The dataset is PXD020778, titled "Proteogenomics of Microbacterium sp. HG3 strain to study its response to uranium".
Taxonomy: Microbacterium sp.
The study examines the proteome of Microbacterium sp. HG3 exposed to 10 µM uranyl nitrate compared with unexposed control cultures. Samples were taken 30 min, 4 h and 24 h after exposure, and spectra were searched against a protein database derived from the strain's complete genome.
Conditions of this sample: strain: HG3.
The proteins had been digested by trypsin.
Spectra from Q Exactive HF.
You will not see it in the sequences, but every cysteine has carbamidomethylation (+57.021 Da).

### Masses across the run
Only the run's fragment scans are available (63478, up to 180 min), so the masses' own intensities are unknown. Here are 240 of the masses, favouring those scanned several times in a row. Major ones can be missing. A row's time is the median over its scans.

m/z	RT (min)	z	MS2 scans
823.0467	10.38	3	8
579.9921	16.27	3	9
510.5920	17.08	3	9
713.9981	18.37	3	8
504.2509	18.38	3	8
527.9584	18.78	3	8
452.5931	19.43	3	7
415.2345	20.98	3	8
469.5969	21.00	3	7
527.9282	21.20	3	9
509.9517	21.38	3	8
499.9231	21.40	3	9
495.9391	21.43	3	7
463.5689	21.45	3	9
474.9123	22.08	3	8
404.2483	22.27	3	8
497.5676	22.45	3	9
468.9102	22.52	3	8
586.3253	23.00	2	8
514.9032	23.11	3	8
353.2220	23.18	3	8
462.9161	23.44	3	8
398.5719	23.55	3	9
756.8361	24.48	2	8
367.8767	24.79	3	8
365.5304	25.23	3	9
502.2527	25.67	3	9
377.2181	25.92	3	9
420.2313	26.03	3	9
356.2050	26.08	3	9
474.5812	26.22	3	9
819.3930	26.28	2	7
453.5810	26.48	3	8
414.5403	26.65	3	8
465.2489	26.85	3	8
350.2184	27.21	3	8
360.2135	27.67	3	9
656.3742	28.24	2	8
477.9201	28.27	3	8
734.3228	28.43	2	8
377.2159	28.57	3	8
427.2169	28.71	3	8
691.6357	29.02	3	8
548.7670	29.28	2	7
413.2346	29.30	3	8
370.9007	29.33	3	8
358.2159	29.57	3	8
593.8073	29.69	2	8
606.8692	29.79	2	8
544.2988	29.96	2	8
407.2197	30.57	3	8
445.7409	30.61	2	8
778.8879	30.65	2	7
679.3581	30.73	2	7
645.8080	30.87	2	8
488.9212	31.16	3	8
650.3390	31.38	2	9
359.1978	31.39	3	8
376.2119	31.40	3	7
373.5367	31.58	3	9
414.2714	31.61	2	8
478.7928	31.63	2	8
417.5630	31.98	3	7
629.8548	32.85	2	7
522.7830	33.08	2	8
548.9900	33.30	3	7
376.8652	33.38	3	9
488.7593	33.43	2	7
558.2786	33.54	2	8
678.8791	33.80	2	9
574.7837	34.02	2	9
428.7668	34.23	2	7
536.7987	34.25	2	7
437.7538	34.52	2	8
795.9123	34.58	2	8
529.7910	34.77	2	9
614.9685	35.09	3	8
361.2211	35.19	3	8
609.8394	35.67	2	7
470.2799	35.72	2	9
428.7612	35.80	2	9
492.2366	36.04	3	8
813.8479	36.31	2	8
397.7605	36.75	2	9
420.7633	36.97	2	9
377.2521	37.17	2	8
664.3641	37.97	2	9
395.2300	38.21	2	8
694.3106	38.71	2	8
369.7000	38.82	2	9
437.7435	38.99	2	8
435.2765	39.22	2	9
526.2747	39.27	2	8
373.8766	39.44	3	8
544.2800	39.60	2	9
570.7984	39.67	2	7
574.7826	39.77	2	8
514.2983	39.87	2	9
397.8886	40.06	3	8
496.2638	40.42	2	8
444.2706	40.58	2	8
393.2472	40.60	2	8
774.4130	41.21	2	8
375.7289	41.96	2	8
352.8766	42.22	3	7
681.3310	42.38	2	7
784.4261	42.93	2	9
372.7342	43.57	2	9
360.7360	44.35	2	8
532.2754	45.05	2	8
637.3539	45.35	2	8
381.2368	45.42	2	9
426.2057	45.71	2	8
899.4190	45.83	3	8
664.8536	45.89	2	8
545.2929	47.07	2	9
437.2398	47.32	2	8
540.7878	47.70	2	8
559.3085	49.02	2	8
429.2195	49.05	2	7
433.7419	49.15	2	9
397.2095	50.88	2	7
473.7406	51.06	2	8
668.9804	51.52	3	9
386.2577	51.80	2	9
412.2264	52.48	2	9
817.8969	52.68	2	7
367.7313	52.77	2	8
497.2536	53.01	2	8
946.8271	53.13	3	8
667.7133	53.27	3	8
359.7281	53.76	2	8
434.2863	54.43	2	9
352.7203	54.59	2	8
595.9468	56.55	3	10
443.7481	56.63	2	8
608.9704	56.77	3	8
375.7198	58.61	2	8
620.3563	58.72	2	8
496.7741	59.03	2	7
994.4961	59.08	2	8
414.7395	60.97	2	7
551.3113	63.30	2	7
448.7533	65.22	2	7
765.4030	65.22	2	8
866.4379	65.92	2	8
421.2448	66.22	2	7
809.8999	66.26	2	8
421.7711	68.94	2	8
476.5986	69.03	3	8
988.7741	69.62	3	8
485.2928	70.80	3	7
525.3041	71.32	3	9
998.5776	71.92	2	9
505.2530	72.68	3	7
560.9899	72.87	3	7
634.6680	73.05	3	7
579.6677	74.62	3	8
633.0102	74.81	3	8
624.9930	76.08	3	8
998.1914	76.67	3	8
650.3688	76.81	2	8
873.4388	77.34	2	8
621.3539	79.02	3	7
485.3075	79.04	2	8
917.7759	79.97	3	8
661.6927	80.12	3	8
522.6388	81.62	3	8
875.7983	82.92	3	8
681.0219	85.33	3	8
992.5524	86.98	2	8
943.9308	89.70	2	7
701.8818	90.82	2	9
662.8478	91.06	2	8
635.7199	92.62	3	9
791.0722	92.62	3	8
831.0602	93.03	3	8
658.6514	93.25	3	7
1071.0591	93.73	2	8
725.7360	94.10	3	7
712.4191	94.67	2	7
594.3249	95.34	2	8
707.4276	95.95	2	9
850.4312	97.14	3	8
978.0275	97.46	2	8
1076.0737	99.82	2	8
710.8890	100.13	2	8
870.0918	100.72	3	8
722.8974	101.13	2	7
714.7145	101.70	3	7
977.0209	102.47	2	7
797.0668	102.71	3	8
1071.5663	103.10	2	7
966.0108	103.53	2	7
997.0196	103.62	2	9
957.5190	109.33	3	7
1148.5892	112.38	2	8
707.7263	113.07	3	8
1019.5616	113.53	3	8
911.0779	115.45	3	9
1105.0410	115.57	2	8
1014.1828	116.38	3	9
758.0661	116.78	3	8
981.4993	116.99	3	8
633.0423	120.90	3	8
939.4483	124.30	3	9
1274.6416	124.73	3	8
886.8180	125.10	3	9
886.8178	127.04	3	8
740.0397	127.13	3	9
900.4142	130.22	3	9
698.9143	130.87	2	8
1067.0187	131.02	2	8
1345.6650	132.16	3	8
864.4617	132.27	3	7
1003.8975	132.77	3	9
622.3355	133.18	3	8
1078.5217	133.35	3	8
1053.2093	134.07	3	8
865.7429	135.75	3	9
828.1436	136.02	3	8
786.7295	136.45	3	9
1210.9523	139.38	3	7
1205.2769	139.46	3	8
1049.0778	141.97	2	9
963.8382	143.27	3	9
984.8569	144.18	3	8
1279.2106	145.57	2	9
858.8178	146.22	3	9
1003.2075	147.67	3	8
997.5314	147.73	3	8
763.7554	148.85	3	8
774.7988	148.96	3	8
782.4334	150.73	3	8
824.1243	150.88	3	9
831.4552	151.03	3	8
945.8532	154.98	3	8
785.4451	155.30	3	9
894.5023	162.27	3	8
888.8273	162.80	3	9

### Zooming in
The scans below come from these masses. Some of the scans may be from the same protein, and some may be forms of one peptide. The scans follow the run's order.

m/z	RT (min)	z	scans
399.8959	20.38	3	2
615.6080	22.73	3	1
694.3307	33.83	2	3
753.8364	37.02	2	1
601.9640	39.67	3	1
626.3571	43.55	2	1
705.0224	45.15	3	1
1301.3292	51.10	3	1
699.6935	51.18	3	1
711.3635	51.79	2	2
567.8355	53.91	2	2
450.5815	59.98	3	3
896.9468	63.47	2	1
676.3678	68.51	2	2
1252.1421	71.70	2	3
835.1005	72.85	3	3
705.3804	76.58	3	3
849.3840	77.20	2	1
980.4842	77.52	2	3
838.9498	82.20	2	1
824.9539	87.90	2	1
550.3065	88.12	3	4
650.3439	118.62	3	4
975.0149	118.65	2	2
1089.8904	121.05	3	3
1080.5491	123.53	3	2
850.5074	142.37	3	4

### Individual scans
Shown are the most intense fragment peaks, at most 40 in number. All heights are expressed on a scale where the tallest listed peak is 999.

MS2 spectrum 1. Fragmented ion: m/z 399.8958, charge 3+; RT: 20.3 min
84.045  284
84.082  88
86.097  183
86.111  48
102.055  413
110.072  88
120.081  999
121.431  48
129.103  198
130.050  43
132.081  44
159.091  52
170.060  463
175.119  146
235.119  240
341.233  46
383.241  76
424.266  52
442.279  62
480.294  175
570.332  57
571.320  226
Assignment: RLATEFPHVK - 99%
Fragment ions: {"383.241": "y3", "480.294": "y4", "341.233": "b3", "442.279": "b4", "571.320": "b5", "129.103": "y1-H2O", "424.266": "b4-H2O", "235.119": "internal-PH", "84.045": "imm. E-H2O", "84.082": "imm. K-NH3", "86.097": "imm. L/I", "102.055": "imm. E", "110.072": "imm. H", "120.081": "imm. F"}

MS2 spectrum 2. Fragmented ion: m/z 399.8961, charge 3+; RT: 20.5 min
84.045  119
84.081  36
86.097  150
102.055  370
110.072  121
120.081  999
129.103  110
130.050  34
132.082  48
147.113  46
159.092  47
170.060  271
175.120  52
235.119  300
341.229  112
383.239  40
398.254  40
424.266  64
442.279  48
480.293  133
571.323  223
The same precursor as scan 1 and at about the same time. Shared peaks include that scan's b3, b4, b5, y3 and y4.
Assignment: RLATEFPHVK - 99%
Fragment ions: {"147.113": "y1", "383.239": "y3", "480.293": "y4", "341.229": "b3", "442.279": "b4", "571.323": "b5", "129.103": "y1-H2O", "424.266": "b4-H2O", "235.119": "internal-PH", "84.045": "imm. E-H2O", "84.081": "imm. K-NH3", "86.097": "imm. L/I", "102.055": "imm. E", "110.072": "imm. H", "120.081": "imm. F"}

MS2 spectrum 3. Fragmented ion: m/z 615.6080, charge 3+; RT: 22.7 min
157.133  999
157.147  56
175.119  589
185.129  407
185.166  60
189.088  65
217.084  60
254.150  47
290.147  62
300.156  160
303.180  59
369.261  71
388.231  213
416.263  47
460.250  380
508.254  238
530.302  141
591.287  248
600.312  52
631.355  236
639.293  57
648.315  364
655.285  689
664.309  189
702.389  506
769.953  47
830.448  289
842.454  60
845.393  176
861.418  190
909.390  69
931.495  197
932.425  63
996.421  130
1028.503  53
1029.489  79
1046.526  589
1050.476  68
Assignment: ALEHGM[+15.9949]PPSGGM[+15.9949]GMGIDR - 95%
Protein: Lysine--tRNA ligase (lysS, A0ACD4B866, Microbacterium maritypicum)
Fragment ions: {"175.119": "y1", "290.147": "y2", "460.250": "y4", "591.287": "y5", "648.315": "y6", "909.390": "y9", "996.421": "y10", "185.129": "b2", "508.254": "b5", "655.285": "b6", "1050.476": "b11", "845.393": "y9-CH4SO", "932.425": "y10-CH4SO", "157.133": "a2"}

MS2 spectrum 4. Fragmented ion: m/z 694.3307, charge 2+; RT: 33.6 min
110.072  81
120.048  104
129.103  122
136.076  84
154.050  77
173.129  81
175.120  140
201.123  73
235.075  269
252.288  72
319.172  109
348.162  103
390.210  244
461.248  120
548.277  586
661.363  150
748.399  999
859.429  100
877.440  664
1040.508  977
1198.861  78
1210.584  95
Assignment: ISM[+15.9949]YESLSAASGR - 99%
Protein: Lysine--tRNA ligase (lysS, A0ACD4B866, Microbacterium maritypicum)
Fragment ions: {"175.120": "y1", "319.172": "y3", "390.210": "y4", "461.248": "y5", "548.277": "y6", "661.363": "y7", "748.399": "y8", "877.440": "y9", "1040.508": "y10", "201.123": "b2", "348.162": "b3", "859.429": "y9-H2O", "173.129": "a2", "235.075": "internal-SM[+15.9949]", "136.076": "imm. Y"}

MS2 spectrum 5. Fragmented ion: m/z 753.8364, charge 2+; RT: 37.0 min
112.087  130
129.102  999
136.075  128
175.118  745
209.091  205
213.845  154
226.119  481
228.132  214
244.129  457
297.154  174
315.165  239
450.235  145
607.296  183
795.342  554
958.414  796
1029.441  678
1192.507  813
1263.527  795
Assignment: DKAYAYGTMMAER - 99%
Fragment ions: {"175.118": "y1", "795.342": "y7", "958.414": "y8", "1029.441": "y9", "1192.507": "y10", "1263.527": "y11", "244.129": "b2", "315.165": "b3", "226.119": "b2-H2O", "297.154": "b3-H2O", "112.087": "imm. R-NH3", "136.075": "imm. Y"}

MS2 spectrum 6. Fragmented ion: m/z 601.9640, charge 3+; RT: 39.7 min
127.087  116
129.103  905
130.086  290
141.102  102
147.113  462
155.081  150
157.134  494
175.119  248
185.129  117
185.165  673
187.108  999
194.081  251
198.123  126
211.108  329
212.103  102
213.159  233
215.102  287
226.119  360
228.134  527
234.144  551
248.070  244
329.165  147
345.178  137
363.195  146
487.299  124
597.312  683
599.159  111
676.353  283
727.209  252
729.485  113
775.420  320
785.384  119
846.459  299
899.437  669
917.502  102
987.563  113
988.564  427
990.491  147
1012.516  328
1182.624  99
Assignment: VQSCFGLINSTPHSTR - 99%
Fragment ions: {"175.119": "y1", "363.195": "y3", "597.312": "y5", "785.384": "y7", "899.437": "y8", "1012.516": "y9", "1182.624": "y11", "228.134": "b2", "211.108": "b2-NH3"}

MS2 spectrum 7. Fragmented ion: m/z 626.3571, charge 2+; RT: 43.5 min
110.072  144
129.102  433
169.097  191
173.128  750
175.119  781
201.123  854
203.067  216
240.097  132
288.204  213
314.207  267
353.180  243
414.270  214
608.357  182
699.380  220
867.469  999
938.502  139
Assignment: VTLTLHSDPIR - 99%
Fragment ions: {"175.119": "y1", "288.204": "y2", "938.502": "y8", "201.123": "b2", "314.207": "b3", "173.128": "a2", "203.067": "internal-SD", "110.072": "imm. H"}

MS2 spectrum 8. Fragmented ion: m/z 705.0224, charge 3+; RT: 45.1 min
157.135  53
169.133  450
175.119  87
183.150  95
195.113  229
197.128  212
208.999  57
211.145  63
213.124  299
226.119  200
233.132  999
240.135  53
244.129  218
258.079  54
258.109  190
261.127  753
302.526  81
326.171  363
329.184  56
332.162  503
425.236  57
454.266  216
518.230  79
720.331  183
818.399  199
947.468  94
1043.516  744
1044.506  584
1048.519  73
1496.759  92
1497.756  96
Assignment: M[+15.9949]LAADVPLDKPQSEAELNR - 90%
Fragment ions: {"175.119": "y1", "818.399": "y7", "1043.516": "y9", "1496.759": "y13", "261.127": "b2", "332.162": "b3", "518.230": "b5", "197.128": "b2-CH4SO", "233.132": "a2", "183.150": "internal-PL-CO", "211.145": "internal-PL", "226.119": "internal-PQ", "244.129": "internal-DK", "258.109": "internal-AAD", "326.171": "internal-PLD", "425.236": "internal-DVPL", "454.266": "internal-PLDK", "1497.756": "y13 iso1"}

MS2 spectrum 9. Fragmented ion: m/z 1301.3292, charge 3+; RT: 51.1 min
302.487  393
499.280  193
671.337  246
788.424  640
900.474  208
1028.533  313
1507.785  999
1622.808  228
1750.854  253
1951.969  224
Assignment: TKPATTTQAGAPIASDTHSLTVGADGPTVLHDHYLVEK via the M+2 peak - 60%
Fragment ions: {"788.424": "y6", "1507.785": "y13", "1622.808": "y14", "1750.854": "y16", "499.280": "b5", "900.474": "b9", "1028.533": "b11"}

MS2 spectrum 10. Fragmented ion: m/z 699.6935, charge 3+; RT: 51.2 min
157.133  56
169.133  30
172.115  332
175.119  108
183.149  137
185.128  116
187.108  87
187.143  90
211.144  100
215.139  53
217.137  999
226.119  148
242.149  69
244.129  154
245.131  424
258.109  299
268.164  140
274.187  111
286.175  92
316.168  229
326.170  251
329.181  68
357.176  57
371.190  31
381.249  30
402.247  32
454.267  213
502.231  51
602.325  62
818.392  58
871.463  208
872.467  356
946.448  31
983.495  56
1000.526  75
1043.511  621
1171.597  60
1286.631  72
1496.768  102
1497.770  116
Compared with scan 8, this peptide measures about 15.99 Da lighter. Recurring here: scan 8's y1, y7, y9 and y13. Shifted by that mass: scan 8's b3 to 316.168, b5 to 502.231.
Assignment: MLAADVPLDKPQSEAELNR - 99%
Fragment ions: {"175.119": "y1", "402.247": "y3", "602.325": "y5", "818.392": "y7", "946.448": "y8", "1043.511": "y9", "1171.597": "y10", "1286.631": "y11", "1496.768": "y13", "245.131": "b2", "316.168": "b3", "502.231": "b5", "217.137": "a2", "157.133": "internal-LA-CO", "183.149": "internal-PL-CO", "185.128": "internal-LA", "211.144": "internal-PL", "226.119": "internal-PQ", "244.129": "internal-DK", "258.109": "internal-AAD", "326.170": "internal-PLD", "357.176": "internal-ELN", "371.190": "internal-LAAD", "454.267": "internal-PLDK", "1497.770": "y13 iso1"}

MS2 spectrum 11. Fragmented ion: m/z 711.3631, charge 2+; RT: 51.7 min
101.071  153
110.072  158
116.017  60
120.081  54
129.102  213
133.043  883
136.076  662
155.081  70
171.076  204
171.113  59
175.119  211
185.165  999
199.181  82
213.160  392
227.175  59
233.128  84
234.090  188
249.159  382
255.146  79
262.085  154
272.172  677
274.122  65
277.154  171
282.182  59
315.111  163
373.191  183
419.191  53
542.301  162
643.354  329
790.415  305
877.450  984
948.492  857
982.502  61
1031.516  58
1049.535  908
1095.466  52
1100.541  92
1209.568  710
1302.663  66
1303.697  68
Assignment: VLCTASFTNGVPR - 99%
Protein: Ribonuclease PH (rph, A0AAJ6AQ57, Microbacterium maritypicum)
Fragment ions: {"175.119": "y1", "272.172": "y2", "542.301": "y5", "643.354": "y6", "790.415": "y7", "877.450": "y8", "948.492": "y9", "1049.535": "y10", "1209.568": "y11", "213.160": "b2", "373.191": "b3", "255.146": "y2-NH3", "1031.516": "y10-H2O", "185.165": "a2", "234.090": "internal-CT-CO", "262.085": "internal-CT", "274.122": "internal-LC", "120.081": "imm. F", "133.043": "imm. C(cam)"}

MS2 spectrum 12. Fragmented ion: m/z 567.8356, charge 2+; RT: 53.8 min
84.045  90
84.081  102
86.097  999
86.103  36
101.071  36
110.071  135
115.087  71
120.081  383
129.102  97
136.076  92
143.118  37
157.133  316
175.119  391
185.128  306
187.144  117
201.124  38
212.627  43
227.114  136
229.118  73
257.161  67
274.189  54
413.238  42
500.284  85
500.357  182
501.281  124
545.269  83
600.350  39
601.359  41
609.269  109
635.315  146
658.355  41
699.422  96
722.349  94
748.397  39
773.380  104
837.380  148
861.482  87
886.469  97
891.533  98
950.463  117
Assignment: SRYLDLIVR - 99%
Protein: Lysine--tRNA ligase (lysS, A0ACD4B866, Microbacterium maritypicum)
Fragment ions: {"175.119": "y1", "274.189": "y2", "500.357": "y4", "891.533": "y7", "635.315": "b5", "748.397": "b6", "861.482": "b7", "257.161": "y2-NH3", "227.114": "b2-NH3", "201.124": "internal-LD-CO", "229.118": "internal-LD", "86.097": "imm. L/I", "136.076": "imm. Y"}
Apparently also in the isolation window: LALDLSM[+15.9949]AER, charge 2, m/z 567.79; its peaks: b2 185.128, b4 413.238, y5 609.269, y6 722.349, y7 837.380, y8 950.463

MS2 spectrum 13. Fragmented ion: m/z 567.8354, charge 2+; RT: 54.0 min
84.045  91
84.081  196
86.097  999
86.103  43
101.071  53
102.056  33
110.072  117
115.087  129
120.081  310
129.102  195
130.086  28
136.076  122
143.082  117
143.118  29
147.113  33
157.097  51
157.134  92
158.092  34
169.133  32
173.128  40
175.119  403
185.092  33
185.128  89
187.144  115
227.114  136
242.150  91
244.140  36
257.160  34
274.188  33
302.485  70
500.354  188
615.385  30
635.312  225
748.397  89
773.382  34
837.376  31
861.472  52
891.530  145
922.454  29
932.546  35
Same precursor as scan 12 and at about the same time. Recurring here: scan 12's b5, b6, b7, y1, y2, y4 and y7.
Assignment: SRYLDLIVR - 99%
Protein: Lysine--tRNA ligase (lysS, A0ACD4B866, Microbacterium maritypicum)
Fragment ions: {"175.119": "y1", "274.188": "y2", "500.354": "y4", "615.385": "y5", "891.530": "y7", "244.140": "b2", "635.312": "b5", "748.397": "b6", "861.472": "b7", "158.092": "y1-NH3", "257.160": "y2-NH3", "227.114": "b2-NH3", "86.097": "imm. L/I", "136.076": "imm. Y"}

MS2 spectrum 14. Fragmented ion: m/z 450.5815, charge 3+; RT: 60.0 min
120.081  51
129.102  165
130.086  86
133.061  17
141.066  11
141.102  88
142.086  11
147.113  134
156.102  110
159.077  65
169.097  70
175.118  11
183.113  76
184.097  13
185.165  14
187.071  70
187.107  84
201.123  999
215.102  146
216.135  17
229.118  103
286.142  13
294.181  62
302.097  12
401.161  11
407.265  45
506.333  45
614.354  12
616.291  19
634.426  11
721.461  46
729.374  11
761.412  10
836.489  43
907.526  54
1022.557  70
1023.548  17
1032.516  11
Assignment: DIVDADSKVLFK - 99%
Fragment ions: {"147.113": "y1", "294.181": "y2", "407.265": "y3", "506.333": "y4", "634.426": "y5", "721.461": "y6", "836.489": "y7", "907.526": "y8", "1022.557": "y9", "229.118": "b2", "129.102": "y1-H2O", "130.086": "y1-NH3", "201.123": "a2", "159.077": "internal-DA-CO", "187.071": "internal-DA", "187.107": "internal-VD-CO", "215.102": "internal-VD", "216.135": "internal-SK", "286.142": "internal-VDA", "302.097": "internal-DAD", "120.081": "imm. F"}

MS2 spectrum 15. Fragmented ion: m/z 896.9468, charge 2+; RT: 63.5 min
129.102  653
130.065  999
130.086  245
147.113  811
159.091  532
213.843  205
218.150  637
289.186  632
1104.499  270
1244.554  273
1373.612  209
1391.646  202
Assignment: RGELSIM[+15.9949]ADDWTIAAK - 90%
Protein: Lysine--tRNA ligase (lysS, A0ACD4B866, Microbacterium maritypicum)
Fragment ions: {"147.113": "y1", "218.150": "y2", "289.186": "y3", "1104.499": "b10", "129.102": "y1-H2O", "130.086": "y1-NH3", "1373.612": "b12-H2O", "159.091": "imm. W"}

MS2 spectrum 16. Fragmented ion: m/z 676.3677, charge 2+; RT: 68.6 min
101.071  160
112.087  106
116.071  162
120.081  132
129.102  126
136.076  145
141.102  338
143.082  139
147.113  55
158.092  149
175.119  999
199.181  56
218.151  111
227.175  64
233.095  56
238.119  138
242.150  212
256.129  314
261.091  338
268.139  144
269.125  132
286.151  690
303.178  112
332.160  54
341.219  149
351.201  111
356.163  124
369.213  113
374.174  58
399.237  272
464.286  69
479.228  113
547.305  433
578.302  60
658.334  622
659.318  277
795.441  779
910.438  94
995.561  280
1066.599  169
Assignment: STPASLPYAFVAK - 99%
Protein: Antibiotic biosynthesis monooxygenase (MLI01_32030, A0A4Y4B999, Microbacterium maritypicum)
Fragment ions: {"147.113": "y1", "218.151": "y2", "464.286": "y4", "795.441": "y7", "995.561": "y9", "1066.599": "y10", "129.102": "y1-H2O", "238.119": "internal-PAS-H2O", "256.129": "internal-PAS", "332.160": "internal-PYA", "369.213": "internal-PASL", "479.228": "internal-PYAF", "578.302": "internal-PYAFV", "120.081": "imm. F", "136.076": "imm. Y"}

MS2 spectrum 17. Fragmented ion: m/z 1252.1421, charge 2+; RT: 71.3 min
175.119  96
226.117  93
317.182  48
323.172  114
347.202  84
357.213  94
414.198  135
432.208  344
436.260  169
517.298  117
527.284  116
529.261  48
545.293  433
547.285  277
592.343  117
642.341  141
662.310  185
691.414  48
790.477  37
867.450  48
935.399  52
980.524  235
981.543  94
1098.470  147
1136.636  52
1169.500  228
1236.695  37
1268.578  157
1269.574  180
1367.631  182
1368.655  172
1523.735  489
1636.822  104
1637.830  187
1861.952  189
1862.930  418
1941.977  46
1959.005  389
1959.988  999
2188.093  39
Assignment: TSKDLPPQIGVVVAYTGDDAETAR - 99%
Fragment ions: {"175.119": "y1", "347.202": "y3", "547.285": "y5", "662.310": "y6", "935.399": "y9", "1098.470": "y10", "1169.500": "y11", "1268.578": "y12", "1367.631": "y13", "1523.735": "y15", "1636.822": "y16", "1861.952": "y18", "1959.005": "y19", "317.182": "b3", "432.208": "b4", "545.293": "b5", "642.341": "b6", "867.450": "b8", "980.524": "b9", "1136.636": "b11", "1941.977": "y19-NH3", "414.198": "b4-H2O", "527.284": "b5-H2O", "517.298": "a5", "226.117": "internal-PQ", "323.172": "internal-PPQ", "357.213": "internal-KDL", "592.343": "internal-PPQIGV", "1269.574": "y12 iso1", "1637.830": "y16 iso1"}

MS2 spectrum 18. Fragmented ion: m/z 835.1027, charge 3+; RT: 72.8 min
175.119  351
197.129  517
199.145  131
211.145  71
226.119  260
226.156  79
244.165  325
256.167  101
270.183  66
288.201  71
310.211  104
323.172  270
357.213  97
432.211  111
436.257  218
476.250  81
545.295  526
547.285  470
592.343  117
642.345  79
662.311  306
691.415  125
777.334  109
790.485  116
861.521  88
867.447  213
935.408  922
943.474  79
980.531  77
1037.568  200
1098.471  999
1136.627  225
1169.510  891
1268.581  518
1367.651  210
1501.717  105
Same neutral mass as scan 17, in a different charge state, but 2 min later. Shared peaks include that scan's y1, y5, y6, y9, y10, y11, y12 and y13.
Assignment: TSKDLPPQIGVVVAYTGDDAETAR - 90%
Fragment ions: {"175.119": "y1", "476.250": "y4", "547.285": "y5", "662.311": "y6", "777.334": "y7", "935.408": "y9", "1098.471": "y10", "1169.510": "y11", "1268.581": "y12", "1367.651": "y13", "432.211": "b4", "545.295": "b5", "642.345": "b6", "867.447": "b8", "980.531": "b9", "1037.568": "b10", "1136.627": "b11", "199.145": "internal-VV", "211.145": "internal-LP", "226.119": "internal-PQ", "256.167": "internal-GVV", "270.183": "internal-IGV", "323.172": "internal-PPQ", "357.213": "internal-KDL", "436.257": "internal-LPPQ", "592.343": "internal-PPQIGV"}

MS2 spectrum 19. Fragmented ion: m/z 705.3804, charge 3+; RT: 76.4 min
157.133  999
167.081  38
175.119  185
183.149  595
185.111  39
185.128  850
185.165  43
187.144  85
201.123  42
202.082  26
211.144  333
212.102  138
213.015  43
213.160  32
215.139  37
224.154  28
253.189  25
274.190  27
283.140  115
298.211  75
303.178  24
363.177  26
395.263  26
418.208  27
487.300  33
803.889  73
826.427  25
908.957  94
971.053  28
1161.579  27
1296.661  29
Assignment: AILPLPNAYSELSEEGRVR - 90%
Protein: Lysine--tRNA ligase (lysS, A0ACD4B866, Microbacterium maritypicum)
Fragment ions: {"175.119": "y1", "274.190": "y2", "487.300": "y4", "1161.579": "y10", "803.889": "y14(2+)", "908.957": "y16(2+)", "185.128": "b2", "298.211": "b3", "395.263": "b4", "157.133": "a2", "183.149": "internal-LP-CO", "201.123": "internal-LS", "211.144": "internal-LP", "212.102": "internal-PN", "283.140": "internal-PNA"}

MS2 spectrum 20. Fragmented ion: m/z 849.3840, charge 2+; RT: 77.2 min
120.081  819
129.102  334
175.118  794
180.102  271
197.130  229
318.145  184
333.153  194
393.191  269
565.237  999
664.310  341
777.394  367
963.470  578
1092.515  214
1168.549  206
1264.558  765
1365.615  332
Assignment: FGQTGDEWLVGDSMR - 99%
Fragment ions: {"175.118": "y1", "393.191": "y3", "565.237": "y5", "664.310": "y6", "777.394": "y7", "963.470": "y8", "1092.515": "y9", "1264.558": "y11", "1365.615": "y12", "333.153": "b3", "120.081": "imm. F"}

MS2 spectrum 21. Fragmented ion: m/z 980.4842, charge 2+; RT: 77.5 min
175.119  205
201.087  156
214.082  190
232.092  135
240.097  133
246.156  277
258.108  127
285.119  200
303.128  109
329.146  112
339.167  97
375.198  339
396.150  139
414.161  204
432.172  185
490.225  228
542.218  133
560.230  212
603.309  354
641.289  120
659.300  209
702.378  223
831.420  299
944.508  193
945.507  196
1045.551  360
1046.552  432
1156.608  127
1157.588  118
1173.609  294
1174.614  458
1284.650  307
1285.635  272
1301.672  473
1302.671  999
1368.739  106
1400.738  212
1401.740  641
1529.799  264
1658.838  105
Assignment: SGSAEQVQQTIEVLDEAR - 99%
Fragment ions: {"175.119": "y1", "246.156": "y2", "375.198": "y3", "490.225": "y4", "603.309": "y5", "702.378": "y6", "831.420": "y7", "944.508": "y8", "1045.551": "y9", "1173.609": "y10", "1301.672": "y11", "1400.738": "y12", "232.092": "b3", "303.128": "b4", "432.172": "b5", "560.230": "b6", "659.300": "b7", "1284.650": "y11-NH3", "214.082": "b3-H2O", "285.119": "b4-H2O", "414.161": "b5-H2O", "542.218": "b6-H2O", "641.289": "b7-H2O", "201.087": "internal-AE", "240.097": "internal-EQ-H2O", "258.108": "internal-EQ", "329.146": "internal-AEQ", "945.507": "y8 iso1", "1046.552": "y9 iso1"}

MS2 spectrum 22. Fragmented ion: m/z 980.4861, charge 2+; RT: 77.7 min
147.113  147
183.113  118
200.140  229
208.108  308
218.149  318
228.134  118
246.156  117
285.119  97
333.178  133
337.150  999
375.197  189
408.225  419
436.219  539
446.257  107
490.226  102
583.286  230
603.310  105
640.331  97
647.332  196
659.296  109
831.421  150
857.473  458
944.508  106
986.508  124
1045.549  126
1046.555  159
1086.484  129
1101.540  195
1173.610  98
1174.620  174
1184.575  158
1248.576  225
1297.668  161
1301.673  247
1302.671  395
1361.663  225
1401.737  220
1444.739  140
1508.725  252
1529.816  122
The same precursor as scan 21 and at about the same time. Shared peaks include scan 21's y3, y4, y5, y7, y8, y9, y10 and y11.
Assignment: SGSAEQVQQTIEVLDEAR - 99%
Fragment ions: {"246.156": "y2", "375.197": "y3", "490.226": "y4", "603.310": "y5", "831.421": "y7", "944.508": "y8", "1045.549": "y9", "1173.610": "y10", "1301.673": "y11", "659.296": "b7", "285.119": "b4-H2O", "1046.555": "y9 iso1", "1302.671": "y11 iso1"}

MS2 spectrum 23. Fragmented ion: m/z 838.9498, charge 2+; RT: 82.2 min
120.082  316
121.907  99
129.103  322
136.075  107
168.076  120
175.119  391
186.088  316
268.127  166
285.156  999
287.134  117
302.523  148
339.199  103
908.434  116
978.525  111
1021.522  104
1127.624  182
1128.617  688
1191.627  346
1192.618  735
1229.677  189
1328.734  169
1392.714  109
Assignment: no peptide assigned

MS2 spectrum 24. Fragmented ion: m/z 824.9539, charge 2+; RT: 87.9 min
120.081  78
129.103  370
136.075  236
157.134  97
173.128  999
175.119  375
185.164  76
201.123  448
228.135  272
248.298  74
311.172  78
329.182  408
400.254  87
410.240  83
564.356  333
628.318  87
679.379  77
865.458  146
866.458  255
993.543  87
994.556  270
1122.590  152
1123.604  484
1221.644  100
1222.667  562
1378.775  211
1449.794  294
Assignment: SIAGVVEKWDLYIR - 99%
Protein: Lysine--tRNA ligase (lysS, A0ACD4B866, Microbacterium maritypicum)
Fragment ions: {"175.119": "y1", "564.356": "y4", "679.379": "y5", "865.458": "y6", "993.543": "y7", "1122.590": "y8", "1221.644": "y9", "201.123": "b2", "329.182": "b4", "311.172": "b4-H2O", "410.240": "b5-H2O", "173.128": "a2", "228.135": "internal-AGV", "136.075": "imm. Y"}

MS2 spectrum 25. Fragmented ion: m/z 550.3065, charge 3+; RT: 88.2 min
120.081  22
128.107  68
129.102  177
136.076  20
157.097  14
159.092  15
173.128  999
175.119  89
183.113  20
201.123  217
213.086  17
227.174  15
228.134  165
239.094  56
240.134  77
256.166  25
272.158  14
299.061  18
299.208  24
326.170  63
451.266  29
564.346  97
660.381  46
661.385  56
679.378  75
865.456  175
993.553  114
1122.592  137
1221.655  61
The same neutral mass as scan 24, at another charge and at about the same time. Recurring here: that scan's b2, y1, y4, y5, y6, y7, y8 and y9.
Assignment: SIAGVVEKWDLYIR - 99%
Protein: Lysine--tRNA ligase (lysS, A0ACD4B866, Microbacterium maritypicum)
Fragment ions: {"175.119": "y1", "451.266": "y3", "564.346": "y4", "679.378": "y5", "865.456": "y6", "993.553": "y7", "1122.592": "y8", "1221.655": "y9", "201.123": "b2", "272.158": "b3", "183.113": "b2-H2O", "173.128": "a2", "129.102": "internal-GV-CO", "157.097": "internal-GV", "228.134": "internal-AGV", "256.166": "internal-GVV", "136.076": "imm. Y", "159.092": "imm. W"}

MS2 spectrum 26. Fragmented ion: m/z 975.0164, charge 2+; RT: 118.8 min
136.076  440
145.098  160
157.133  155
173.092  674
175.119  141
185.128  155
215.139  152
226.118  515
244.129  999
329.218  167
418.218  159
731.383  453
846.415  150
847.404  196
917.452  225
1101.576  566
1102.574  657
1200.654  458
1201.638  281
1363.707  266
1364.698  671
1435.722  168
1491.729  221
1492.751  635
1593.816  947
Assignment: TAAITGAYVALADAIEWGR - 90%
Protein: Ribonuclease PH (rph, A0AAJ6AQ57, Microbacterium maritypicum)
Fragment ions: {"175.119": "y1", "418.218": "y3", "731.383": "y6", "846.415": "y7", "917.452": "y8", "1101.576": "y10", "1200.654": "y11", "1363.707": "y12", "173.092": "b2", "244.129": "b3", "226.118": "b3-H2O", "145.098": "a2", "157.133": "internal-AI-CO", "185.128": "internal-AI", "215.139": "internal-IT", "136.076": "imm. Y", "1102.574": "y10 iso1"}

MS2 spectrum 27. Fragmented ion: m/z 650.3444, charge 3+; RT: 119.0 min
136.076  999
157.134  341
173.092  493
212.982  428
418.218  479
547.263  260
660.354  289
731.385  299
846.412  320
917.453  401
The same neutral mass as scan 26, in a different charge state and at about the same time. The peaks in common include that scan's b2, y3, y6, y7 and y8.
Assignment: TAAITGAYVALADAIEWGR - 90%
Protein: Ribonuclease PH (rph, A0AAJ6AQ57, Microbacterium maritypicum)
Fragment ions: {"418.218": "y3", "547.263": "y4", "660.354": "y5", "731.385": "y6", "846.412": "y7", "917.453": "y8", "173.092": "b2", "136.076": "imm. Y"}

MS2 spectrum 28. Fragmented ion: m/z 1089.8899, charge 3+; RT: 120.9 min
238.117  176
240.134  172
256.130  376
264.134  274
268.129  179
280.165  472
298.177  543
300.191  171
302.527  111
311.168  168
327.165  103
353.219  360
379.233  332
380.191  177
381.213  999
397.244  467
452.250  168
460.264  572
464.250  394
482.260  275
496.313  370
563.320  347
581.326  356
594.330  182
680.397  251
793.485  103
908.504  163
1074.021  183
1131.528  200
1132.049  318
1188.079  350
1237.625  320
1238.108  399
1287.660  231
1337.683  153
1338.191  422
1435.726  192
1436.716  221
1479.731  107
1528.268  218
Assignment: AAAPSPVTVVLDCAGTDEAIEASLALVADRER - 90%
Fragment ions: {"460.264": "y3", "1074.021": "y20(2+)", "1131.528": "y21(2+)", "1188.079": "y22(2+)", "1237.625": "y23(2+)", "1337.683": "y25(2+)", "1435.726": "y27(2+)", "311.168": "b4", "594.330": "b7", "380.191": "b5-H2O", "238.117": "internal-APS-H2O", "240.134": "internal-AAP", "256.130": "internal-APS", "280.165": "internal-PVT-H2O", "298.177": "internal-PVT", "300.191": "internal-VTV", "327.165": "internal-AAPS", "381.213": "internal-PSPV", "397.244": "internal-PVTV", "482.260": "internal-PSPVT", "496.313": "internal-PVTVV", "581.326": "internal-PSPVTV", "1338.191": "y25(2+) iso1"}

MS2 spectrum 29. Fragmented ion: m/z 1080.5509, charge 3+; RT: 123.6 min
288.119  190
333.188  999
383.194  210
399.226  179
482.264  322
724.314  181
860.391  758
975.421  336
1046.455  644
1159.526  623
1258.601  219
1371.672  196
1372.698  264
Assignment: VIGETIDSVLAQEGVDLELVIADHSSTDGTR - 90%
Fragment ions: {"333.188": "y3", "860.391": "y8", "975.421": "y9", "1046.455": "y10", "1159.526": "y11", "1258.601": "y12", "1371.672": "y13", "399.226": "b4", "482.264": "b5-H2O", "288.119": "internal-GET"}

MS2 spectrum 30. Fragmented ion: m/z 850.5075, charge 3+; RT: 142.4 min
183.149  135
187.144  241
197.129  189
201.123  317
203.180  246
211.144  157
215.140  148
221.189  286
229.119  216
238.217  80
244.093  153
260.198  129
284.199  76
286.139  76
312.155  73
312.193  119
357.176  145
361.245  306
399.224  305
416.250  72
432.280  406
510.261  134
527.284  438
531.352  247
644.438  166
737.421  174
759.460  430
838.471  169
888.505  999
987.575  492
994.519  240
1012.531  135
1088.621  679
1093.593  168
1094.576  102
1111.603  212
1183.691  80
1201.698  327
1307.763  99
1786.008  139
Assignment: no confident match

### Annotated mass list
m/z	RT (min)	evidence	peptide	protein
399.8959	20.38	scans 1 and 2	RLATEFPHVK	-
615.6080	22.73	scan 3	ALEHGM[+15.9949]PPSGGM[+15.9949]GMGIDR	lysS
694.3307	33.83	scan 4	ISM[+15.9949]YESLSAASGR	lysS
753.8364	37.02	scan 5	DKAYAYGTMMAER	-
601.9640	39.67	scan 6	VQSCFGLINSTPHSTR	-
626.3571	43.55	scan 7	VTLTLHSDPIR	-
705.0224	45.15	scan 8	M[+15.9949]LAADVPLDKPQSEAELNR	-
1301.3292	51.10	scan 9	TKPATTTQAGAPIASDTHSLTVGADGPTVLHDHYLVEK via the M+2 peak (uncertain)	-
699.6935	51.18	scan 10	MLAADVPLDKPQSEAELNR	-
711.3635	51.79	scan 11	VLCTASFTNGVPR	rph
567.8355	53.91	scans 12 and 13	SRYLDLIVR	lysS
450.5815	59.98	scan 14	DIVDADSKVLFK	-
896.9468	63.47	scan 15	RGELSIM[+15.9949]ADDWTIAAK	lysS
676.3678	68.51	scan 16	STPASLPYAFVAK	Antibiotic biosynthesis monooxygenase (A0A4Y4B999)
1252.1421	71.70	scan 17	TSKDLPPQIGVVVAYTGDDAETAR	-
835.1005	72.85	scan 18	TSKDLPPQIGVVVAYTGDDAETAR	-
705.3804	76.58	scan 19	AILPLPNAYSELSEEGRVR	lysS
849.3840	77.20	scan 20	FGQTGDEWLVGDSMR	-
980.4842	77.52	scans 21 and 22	SGSAEQVQQTIEVLDEAR	-
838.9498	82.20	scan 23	not assigned	-
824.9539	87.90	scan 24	SIAGVVEKWDLYIR	lysS
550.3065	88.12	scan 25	SIAGVVEKWDLYIR	lysS
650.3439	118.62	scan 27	TAAITGAYVALADAIEWGR	rph
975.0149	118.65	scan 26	TAAITGAYVALADAIEWGR	rph
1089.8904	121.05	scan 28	AAAPSPVTVVLDCAGTDEAIEASLALVADRER	-
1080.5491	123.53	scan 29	VIGETIDSVLAQEGVDLELVIADHSSTDGTR	-
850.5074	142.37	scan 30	not assigned	-

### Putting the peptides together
- Scans 3, 4, 12, 13, 15, 19, 24 and 25: 6 peptides of Lysine--tRNA ligase (lysS, A0ACD4B866, Microbacterium maritypicum). These scans cover residues 143-186, 337-349, 415-428 and 473-490 of its 510 residues.
- Scans 11, 26 and 27: 2 peptides of Ribonuclease PH (rph, A0AAJ6AQ57, Microbacterium maritypicum). These scans cover residues 41-53 and 131-149 of its 245 residues.